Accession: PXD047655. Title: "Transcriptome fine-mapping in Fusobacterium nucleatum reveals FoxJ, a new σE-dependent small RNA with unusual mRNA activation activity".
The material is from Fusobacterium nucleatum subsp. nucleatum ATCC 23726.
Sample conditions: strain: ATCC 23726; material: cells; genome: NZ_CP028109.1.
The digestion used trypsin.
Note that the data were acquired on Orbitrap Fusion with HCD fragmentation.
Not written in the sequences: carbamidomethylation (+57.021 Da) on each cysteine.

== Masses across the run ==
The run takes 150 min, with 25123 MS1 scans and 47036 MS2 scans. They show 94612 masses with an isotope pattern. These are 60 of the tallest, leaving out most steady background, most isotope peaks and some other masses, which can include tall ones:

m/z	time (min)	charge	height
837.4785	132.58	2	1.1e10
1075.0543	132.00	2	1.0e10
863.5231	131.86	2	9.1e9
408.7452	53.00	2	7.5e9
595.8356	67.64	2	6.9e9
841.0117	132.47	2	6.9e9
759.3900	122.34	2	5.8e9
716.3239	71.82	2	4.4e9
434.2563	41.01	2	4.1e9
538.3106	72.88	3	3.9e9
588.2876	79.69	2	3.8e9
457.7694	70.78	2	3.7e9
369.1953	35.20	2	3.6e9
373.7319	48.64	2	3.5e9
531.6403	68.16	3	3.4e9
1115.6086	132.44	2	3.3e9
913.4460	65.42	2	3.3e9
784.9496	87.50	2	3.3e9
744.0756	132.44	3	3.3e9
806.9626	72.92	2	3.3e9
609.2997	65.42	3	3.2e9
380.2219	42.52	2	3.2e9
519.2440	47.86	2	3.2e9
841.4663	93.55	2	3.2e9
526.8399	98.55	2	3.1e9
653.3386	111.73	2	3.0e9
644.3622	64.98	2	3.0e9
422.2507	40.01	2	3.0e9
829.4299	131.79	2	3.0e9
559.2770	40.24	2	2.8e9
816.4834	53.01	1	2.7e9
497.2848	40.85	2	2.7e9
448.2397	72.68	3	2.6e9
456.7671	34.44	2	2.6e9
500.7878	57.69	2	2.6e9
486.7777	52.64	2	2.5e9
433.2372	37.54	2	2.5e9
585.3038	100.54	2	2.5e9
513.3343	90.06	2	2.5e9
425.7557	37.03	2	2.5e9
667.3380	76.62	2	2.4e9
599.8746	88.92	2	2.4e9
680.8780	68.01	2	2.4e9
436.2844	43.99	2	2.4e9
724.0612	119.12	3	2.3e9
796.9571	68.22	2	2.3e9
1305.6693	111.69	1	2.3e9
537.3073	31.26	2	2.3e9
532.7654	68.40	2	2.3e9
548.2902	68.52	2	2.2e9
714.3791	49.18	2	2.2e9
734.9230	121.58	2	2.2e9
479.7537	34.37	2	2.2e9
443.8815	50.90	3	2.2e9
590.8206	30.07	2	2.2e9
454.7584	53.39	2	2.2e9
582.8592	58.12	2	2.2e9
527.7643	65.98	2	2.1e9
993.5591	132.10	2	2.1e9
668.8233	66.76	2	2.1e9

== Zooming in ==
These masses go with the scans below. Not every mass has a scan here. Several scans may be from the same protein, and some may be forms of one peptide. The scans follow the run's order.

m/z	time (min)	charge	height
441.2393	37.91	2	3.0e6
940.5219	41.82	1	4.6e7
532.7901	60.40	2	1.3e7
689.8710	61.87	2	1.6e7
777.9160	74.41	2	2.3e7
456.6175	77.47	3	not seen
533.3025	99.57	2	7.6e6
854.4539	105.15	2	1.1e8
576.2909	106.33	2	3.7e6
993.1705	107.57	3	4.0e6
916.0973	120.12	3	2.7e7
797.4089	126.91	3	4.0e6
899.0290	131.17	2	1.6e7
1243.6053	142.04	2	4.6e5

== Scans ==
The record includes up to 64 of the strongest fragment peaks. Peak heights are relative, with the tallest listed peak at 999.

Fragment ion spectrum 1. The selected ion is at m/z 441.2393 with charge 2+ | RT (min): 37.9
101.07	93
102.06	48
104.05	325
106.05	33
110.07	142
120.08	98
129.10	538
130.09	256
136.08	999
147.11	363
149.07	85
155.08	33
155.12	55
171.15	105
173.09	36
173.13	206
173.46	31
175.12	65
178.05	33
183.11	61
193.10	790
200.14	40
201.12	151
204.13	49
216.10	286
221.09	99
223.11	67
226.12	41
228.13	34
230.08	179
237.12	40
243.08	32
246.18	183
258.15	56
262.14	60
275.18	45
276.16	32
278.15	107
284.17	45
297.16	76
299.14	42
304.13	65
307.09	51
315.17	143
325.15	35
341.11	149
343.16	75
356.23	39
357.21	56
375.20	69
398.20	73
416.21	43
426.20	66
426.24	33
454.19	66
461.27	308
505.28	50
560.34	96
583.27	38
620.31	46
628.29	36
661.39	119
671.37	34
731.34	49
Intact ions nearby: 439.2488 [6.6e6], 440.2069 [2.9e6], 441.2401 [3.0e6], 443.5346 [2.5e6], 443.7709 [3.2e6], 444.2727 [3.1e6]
Leading candidate: GYTVSQVK
Probability correct: 0.99
Next best: n/a
Source protein: Exodeoxyribonuclease 7 large subunit (xseA, Q8REN3)
Annotation: 101.07 is Q immonium; 129.10 is y1-H2O; 130.09 is y1-NH3; 136.08 is Y immonium; 147.11 is y1; 173.13 is int TV-CO; 183.11 is int TV-H2O; 193.10 is a2; 200.14 is int QV-CO; 201.12 is int TV; 216.10 is int SQ; 221.09 is b2; 228.13 is int QV; 246.18 is y2; 297.16 is int VSQ-H2O; 304.13 is b3-H2O; 315.17 is int VSQ; 356.23 is y3-H2O; 357.21 is y3-NH3; 416.21 is int TVSQ; 461.27 is y4; 560.34 is y5; 661.39 is y6

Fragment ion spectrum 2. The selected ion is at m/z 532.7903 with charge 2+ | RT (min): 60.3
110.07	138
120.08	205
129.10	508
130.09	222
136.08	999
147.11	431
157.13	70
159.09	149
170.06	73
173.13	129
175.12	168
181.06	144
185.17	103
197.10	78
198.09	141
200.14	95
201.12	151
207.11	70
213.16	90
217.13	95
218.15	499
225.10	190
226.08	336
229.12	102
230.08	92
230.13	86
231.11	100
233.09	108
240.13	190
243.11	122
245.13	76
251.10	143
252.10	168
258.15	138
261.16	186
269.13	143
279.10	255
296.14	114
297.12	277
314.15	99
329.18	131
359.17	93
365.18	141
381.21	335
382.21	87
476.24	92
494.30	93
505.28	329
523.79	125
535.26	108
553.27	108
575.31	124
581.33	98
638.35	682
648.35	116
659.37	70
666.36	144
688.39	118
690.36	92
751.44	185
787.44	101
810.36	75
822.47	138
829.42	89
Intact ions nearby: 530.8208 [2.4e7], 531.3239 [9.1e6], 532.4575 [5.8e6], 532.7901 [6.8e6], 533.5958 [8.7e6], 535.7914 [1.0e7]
Leading candidate: QNALGSLYAK
Probability correct: 0.99
Next best: n/a
Source protein: Exodeoxyribonuclease 7 large subunit (xseA, Q8REN3)
Annotation: 129.10 is y1-H2O; 130.09 is y1-NH3; 136.08 is Y immonium; 147.11 is y1; 200.14 is y2-H2O; 201.12 is y2-NH3; 218.15 is y2; 225.10 is b2-H2O; 226.08 is b2-NH3; 240.13 is int LGS-H2O; 243.11 is b2; 258.15 is int LGS; 296.14 is b3-H2O; 297.12 is b3-NH3; 314.15 is b3; 329.18 is int ALGS; 381.21 is y3; 494.30 is y4; 523.79 is precursor-H2O++; 553.27 is b6-H2O; 581.33 is y5; 638.35 is y6; 666.36 is b7-H2O; 751.44 is y7; 822.47 is y8; 829.42 is b8-H2O

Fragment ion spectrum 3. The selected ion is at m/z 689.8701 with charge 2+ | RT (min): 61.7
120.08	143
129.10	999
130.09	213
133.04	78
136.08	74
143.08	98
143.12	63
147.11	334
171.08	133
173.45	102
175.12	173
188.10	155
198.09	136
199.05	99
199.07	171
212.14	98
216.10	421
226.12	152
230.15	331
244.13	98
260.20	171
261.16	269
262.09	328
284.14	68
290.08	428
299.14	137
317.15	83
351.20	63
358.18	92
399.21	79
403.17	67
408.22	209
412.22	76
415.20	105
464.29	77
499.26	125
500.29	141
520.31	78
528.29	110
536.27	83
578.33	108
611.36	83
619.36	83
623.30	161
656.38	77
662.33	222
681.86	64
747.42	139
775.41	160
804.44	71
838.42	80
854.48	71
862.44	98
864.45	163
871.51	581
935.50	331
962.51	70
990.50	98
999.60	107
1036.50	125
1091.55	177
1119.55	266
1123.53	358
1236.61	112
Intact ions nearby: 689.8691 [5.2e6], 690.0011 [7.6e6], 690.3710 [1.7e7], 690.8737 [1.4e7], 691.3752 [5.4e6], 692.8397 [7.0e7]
Leading candidate: RGGVEYISQELK
Probability correct: 0.99
Next best: n/a
Source protein: Cof-like hydrolase (HMPREF0397_1290, D5RDK5)
Annotation: 129.10 is y1-H2O; 130.09 is y1-NH3; 136.08 is Y immonium; 147.11 is y1; 260.20 is y2; 499.26 is b5; 662.33 is b6; 747.42 is a7; 775.41 is b7; 862.44 is b8; 962.51 is a9; 990.50 is b9; 1091.55 is a10; 1119.55 is b10
Looks chimeric with: NTTKPLM[Oxidation]GIFNK [z=2] - 216.10 is b2; 261.16 is y2; 317.15 is b3; 408.22 is y3; 578.33 is y5; 935.50 is y8

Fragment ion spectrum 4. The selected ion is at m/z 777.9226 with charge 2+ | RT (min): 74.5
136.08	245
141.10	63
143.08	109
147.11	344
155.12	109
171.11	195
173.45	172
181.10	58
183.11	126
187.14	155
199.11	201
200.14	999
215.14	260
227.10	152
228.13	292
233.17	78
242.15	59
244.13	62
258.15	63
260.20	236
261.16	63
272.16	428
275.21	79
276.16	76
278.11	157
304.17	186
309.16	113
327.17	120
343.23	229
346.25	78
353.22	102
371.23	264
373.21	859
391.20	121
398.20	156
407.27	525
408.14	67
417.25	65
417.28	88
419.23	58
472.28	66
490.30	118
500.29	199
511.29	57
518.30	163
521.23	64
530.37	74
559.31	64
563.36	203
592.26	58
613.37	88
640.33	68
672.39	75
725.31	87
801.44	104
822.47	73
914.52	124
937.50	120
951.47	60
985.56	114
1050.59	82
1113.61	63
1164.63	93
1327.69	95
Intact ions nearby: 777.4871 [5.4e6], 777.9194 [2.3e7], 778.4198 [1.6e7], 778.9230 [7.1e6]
Leading candidate: AATPTQAIELSVPEK
Probability correct: 0.98
Next best: n/a
Source protein: Exodeoxyribonuclease 7 large subunit (xseA, Q8REN3)
Annotation: 143.08 is b2; 147.11 is y1; 244.13 is b3; 258.15 is y2-H2O; 276.16 is y2; 309.16 is int PTQ-H2O; 327.17 is int PTQ; 373.21 is y3; 398.20 is int PTQA; 511.29 is int PTQAI; 559.31 is y5; 640.33 is int PTQAIE; 672.39 is y6; 801.44 is y7; 914.52 is y8; 985.56 is y9; 1113.61 is y10; 1164.63 is b12-H2O
Looks chimeric with: NIYNIDYELAAKK [z=2] - 228.13 is b2; 275.21 is y2; 346.25 is y3; 391.20 is b3; 417.28 is y4; 530.37 is y5; 822.47 is y7; 937.50 is y8; 1050.59 is y9; 1327.69 is y11

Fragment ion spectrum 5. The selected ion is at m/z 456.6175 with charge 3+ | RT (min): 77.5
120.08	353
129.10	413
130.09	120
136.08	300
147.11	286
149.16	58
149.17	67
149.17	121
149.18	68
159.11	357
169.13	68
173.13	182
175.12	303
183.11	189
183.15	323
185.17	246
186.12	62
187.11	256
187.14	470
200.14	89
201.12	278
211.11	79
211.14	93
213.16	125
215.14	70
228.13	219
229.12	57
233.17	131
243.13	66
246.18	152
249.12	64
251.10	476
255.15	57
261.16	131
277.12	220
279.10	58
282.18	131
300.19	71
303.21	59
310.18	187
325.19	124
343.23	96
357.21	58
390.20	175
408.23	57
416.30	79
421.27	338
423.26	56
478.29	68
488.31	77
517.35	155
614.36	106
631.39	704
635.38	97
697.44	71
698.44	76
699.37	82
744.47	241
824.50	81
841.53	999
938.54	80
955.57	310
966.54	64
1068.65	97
Leading candidate: ISVLNPINTLKR
Probability correct: 0.99
Next best: n/a
Source protein: Exodeoxyribonuclease 7 large subunit (xseA, Q8REN3)
Annotation: 159.11 is int SV-CO; 173.13 is a2; 175.12 is y1; 183.11 is b2-H2O; 183.15 is int PI-CO; 185.17 is int VL-CO; 187.11 is int SV; 187.14 is int TL-CO; 200.14 is y3-NH3++; 201.12 is b2; 211.14 is int PI; 213.16 is int VL; 215.14 is int TL; 228.13 is int LN; 282.18 is b3-H2O; 300.19 is b3; 303.21 is y2; 325.19 is int LNP; 343.23 is int TLK; 416.30 is y3; 421.27 is y7++; 478.29 is y8++; 517.35 is y4; 614.36 is y5-NH3; 631.39 is y5; 744.47 is y6; 824.50 is y7-NH3; 841.53 is y7; 938.54 is y8-NH3; 955.57 is y8; 1068.65 is y9

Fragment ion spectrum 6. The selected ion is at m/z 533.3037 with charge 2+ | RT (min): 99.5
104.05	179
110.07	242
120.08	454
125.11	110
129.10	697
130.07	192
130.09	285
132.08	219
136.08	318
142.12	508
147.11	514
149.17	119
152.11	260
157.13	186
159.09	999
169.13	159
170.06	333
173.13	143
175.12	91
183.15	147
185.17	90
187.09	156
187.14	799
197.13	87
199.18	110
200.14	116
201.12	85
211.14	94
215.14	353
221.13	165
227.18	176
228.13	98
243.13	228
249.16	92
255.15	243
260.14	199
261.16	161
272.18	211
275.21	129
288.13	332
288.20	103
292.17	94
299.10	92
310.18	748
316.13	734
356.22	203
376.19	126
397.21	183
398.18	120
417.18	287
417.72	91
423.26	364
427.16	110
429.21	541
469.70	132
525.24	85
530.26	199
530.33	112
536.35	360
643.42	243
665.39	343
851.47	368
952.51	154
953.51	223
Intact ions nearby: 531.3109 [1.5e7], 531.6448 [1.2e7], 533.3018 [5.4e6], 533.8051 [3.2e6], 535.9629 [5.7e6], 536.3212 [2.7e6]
Leading candidate: LTWELLYK
Probability correct: 0.99
Next best: n/a
Source protein: Ser/Thr phosphatase family protein (HMPREF0397_1872, D5RF87)
Annotation: 129.10 is y1-H2O; 130.09 is y1-NH3; 136.08 is Y immonium; 147.11 is y1; 159.09 is W immonium; 187.14 is a2; 197.13 is b2-H2O; 215.14 is b2; 292.17 is y2-H2O; 310.18 is y2; 356.22 is int ELL; 417.18 is int TWE; 417.72 is y6-NH3++; 423.26 is y3; 429.21 is int WEL; 530.26 is b4; 536.35 is y4; 665.39 is y5; 851.47 is y6; 952.51 is y7

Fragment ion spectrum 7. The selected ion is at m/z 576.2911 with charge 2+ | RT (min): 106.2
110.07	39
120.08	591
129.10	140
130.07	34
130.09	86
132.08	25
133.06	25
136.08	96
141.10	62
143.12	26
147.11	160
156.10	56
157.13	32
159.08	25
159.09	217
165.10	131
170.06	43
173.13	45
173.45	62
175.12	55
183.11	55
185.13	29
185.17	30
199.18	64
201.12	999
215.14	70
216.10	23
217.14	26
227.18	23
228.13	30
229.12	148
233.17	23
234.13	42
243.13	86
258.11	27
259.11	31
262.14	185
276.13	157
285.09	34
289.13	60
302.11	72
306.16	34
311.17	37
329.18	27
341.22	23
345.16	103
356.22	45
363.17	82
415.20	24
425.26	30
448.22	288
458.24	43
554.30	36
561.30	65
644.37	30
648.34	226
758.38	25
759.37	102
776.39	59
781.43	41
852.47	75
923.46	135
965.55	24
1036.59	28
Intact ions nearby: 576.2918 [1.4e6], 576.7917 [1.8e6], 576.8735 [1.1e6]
Leading candidate: DIFQSIWDK
Probability correct: 0.99
Next best: n/a
Source protein: Ser/Thr phosphatase family protein (HMPREF0397_1872, D5RF87)
Annotation: 120.08 is F immonium; 129.10 is y1-H2O; 130.09 is y1-NH3; 147.11 is y1; 159.09 is W immonium; 201.12 is a2; 216.10 is int QS; 229.12 is b2; 262.14 is y2; 276.13 is int FQ; 302.11 is int WD; 311.17 is int QSI-H2O; 329.18 is int QSI; 345.16 is int FQS-H2O; 363.17 is int FQS; 415.20 is int IWD; 448.22 is y3; 561.30 is y4; 648.34 is y5; 758.38 is y6-H2O; 759.37 is y6-NH3; 776.39 is y6; 923.46 is y7

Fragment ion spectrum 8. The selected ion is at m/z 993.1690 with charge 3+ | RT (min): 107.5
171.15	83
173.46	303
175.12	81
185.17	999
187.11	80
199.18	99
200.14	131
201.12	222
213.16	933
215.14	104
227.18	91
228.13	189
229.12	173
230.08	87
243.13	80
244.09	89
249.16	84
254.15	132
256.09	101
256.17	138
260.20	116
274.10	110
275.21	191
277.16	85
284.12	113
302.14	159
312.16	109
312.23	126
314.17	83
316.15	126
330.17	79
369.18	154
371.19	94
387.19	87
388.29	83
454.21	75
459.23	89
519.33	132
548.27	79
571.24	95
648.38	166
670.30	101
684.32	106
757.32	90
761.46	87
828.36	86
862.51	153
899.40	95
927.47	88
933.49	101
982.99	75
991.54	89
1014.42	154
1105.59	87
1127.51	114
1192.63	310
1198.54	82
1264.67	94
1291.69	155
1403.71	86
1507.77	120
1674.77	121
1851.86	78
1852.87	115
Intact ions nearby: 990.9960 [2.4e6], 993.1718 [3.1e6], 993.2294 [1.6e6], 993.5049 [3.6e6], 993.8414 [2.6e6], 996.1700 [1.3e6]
Leading candidate: LVVSDLDGTLLNDDSEVSNETIEMIKK
Probability correct: 0.99
Next best: n/a
Source protein: Cof-like hydrolase (HMPREF0397_1290, D5RDK5)
Annotation: 185.17 is a2; 187.11 is int VS; 199.18 is int LL-CO; 200.14 is int LN-CO; 201.12 is int DL-CO; 213.16 is b2; 215.14 is int TL; 227.18 is int LL; 228.13 is int LN; 229.12 is int DL; 230.08 is int ND; 243.13 is int IE; 244.09 is int NE; 256.09 is int DGT-H2O; 274.10 is int DGT; 275.21 is y2; 284.12 is int VSD-H2O; 302.14 is int VSD; 312.23 is b3; 316.15 is int SDL; 387.19 is int LDGT; 388.29 is y3; 519.33 is y4; 648.38 is y5; 761.46 is y6; 862.51 is y7; 991.54 is y8; 1105.59 is y9; 1192.63 is y10; 1291.69 is y11; 1403.71 is y12-NH3; 1507.77 is y13; 1851.86 is y16; 1852.87 is y16 isotope

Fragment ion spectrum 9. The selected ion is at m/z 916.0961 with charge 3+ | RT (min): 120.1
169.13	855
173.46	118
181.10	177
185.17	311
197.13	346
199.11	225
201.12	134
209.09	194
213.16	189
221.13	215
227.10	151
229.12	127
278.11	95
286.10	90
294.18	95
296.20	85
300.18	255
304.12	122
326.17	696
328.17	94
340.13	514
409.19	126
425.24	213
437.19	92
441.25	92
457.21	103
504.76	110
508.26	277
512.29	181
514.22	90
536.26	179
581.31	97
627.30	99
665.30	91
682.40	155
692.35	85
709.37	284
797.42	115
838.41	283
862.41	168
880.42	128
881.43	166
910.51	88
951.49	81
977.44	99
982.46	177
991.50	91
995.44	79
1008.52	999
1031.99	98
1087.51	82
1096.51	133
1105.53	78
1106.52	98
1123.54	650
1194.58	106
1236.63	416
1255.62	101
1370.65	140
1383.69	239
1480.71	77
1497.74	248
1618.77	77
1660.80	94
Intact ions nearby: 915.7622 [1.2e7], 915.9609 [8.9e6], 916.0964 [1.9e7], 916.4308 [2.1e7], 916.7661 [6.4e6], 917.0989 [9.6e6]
Leading candidate: no peptide assigned
Part of the spectrum fits: EPMPVEVSDTYNFLDGLEQRYDK [z=3] - 227.10 is b2; 581.31 is y4; 709.37 is y5; 838.41 is y6; 951.49 is y7; 1008.52 is y8; 1123.54 is y9; 1236.63 is y10; 1383.69 is y11; 1497.74 is y12; 1660.80 is y13

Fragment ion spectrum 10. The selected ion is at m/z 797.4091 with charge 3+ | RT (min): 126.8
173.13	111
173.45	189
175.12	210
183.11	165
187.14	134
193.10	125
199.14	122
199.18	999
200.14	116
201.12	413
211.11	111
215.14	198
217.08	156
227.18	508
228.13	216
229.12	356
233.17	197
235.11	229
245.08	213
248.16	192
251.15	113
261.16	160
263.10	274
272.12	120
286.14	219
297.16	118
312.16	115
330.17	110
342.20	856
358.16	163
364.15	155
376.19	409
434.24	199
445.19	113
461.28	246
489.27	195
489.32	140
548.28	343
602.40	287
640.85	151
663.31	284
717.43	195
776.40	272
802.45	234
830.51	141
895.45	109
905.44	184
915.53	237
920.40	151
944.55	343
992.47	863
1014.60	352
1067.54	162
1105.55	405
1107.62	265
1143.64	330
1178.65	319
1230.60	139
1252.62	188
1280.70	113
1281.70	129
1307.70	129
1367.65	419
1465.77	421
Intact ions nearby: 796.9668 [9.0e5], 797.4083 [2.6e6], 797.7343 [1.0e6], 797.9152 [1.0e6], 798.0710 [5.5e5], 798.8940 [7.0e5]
Leading candidate: IDGYTDFIGTEAYNLDLSVKR
Probability correct: 0.90
Next best: n/a
Source protein: OmpA family protein (ompF, D5RC11)
Annotation: 175.12 is y1; 201.12 is a2; 211.11 is b2-H2O; 229.12 is b2; 286.14 is b3; 342.20 is int LDL; 364.15 is int TDF; 376.19 is int DFI; 489.32 is y4; 602.40 is y5; 717.43 is y6; 830.51 is y7; 944.55 is y8; 1107.62 is y9; 1178.65 is y10; 1307.70 is y11; 1465.77 is y13

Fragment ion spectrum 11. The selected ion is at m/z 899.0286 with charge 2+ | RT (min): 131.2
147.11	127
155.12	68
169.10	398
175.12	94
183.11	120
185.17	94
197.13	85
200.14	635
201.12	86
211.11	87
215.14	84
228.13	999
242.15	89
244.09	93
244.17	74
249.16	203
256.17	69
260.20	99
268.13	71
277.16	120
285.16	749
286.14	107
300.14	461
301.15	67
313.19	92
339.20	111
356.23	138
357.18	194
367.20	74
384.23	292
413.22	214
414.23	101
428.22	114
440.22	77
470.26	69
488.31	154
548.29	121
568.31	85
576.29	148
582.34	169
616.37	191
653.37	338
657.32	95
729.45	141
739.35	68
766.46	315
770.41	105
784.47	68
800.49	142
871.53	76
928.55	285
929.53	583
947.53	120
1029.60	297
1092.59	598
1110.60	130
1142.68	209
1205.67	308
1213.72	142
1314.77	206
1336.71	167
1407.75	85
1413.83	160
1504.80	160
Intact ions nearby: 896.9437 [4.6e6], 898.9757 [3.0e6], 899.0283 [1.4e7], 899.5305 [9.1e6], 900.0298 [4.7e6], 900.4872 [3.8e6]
Leading candidate: NIGVVTALTGAALQDIIK
Probability correct: 0.99
Next best: n/a
Source protein: Exodeoxyribonuclease 7 large subunit (xseA, Q8REN3)
Annotation: 147.11 is y1; 183.11 is int VT-H2O; 197.13 is int LT-H2O; 200.14 is a2; 201.12 is int VT; 211.11 is b2-NH3; 215.14 is int LT; 228.13 is b2; 242.15 is int LQ; 244.09 is int QD; 256.17 is int GVV; 260.20 is y2; 268.13 is b3-NH3; 285.16 is b3; 301.15 is int TGAA; 313.19 is int ALQ; 356.23 is a4; 357.18 is int LQD; 367.20 is b4-NH3; 384.23 is b4; 428.22 is int ALQD; 470.26 is int LQDI; 488.31 is y4; 616.37 is y5; 729.45 is y6; 800.49 is y7; 871.53 is y8; 928.55 is y9; 1029.60 is y10; 1142.68 is y11; 1213.72 is y12; 1314.77 is y13; 1407.75 is b15-NH3; 1413.83 is y14

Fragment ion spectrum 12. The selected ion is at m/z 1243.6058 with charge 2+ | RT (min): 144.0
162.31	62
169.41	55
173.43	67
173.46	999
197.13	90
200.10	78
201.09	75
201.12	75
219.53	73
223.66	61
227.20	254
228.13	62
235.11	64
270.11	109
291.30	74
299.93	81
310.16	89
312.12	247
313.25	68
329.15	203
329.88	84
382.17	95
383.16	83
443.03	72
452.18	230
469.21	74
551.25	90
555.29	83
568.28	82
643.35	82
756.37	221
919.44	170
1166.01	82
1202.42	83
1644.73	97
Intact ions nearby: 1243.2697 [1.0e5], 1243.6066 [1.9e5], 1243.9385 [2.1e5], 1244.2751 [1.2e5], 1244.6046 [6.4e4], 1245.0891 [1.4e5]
Leading candidate: no confident match

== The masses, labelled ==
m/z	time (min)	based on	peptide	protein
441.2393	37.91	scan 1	GYTVSQVK	xseA
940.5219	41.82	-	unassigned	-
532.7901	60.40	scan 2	QNALGSLYAK	xseA
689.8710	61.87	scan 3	RGGVEYISQELK	Cof-like hydrolase (D5RDK5)
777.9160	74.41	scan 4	AATPTQAIELSVPEK	xseA
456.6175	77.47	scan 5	ISVLNPINTLKR	xseA
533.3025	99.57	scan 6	LTWELLYK	Ser/Thr phosphatase family protein (D5RF87)
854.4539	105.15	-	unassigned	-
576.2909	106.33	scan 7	DIFQSIWDK	Ser/Thr phosphatase family protein (D5RF87)
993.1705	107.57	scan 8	LVVSDLDGTLLNDDSEVSNETIEMIKK	Cof-like hydrolase (D5RDK5)
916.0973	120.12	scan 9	unassigned	-
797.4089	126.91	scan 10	IDGYTDFIGTEAYNLDLSVKR	ompF
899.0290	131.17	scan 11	NIGVVTALTGAALQDIIK	xseA
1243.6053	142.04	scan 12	unassigned	-

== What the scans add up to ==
- Scans 1, 2, 4, 5 and 11: 5 peptides of Exodeoxyribonuclease 7 large subunit (xseA, Q8REN3). These scans cover residues 102-111, 139-156, 251-265 and 346-365 of its 404 residues.
- Scans 3 and 8: 2 peptides of Cof-like hydrolase (HMPREF0397_1290, D5RDK5). These scans cover residues 4-30 and 193-204 of its 265 residues.
- Scans 6 and 7: 2 peptides of Ser/Thr phosphatase family protein (HMPREF0397_1872, D5RF87). These scans cover residues 58-65 and 532-540 of its 730 residues.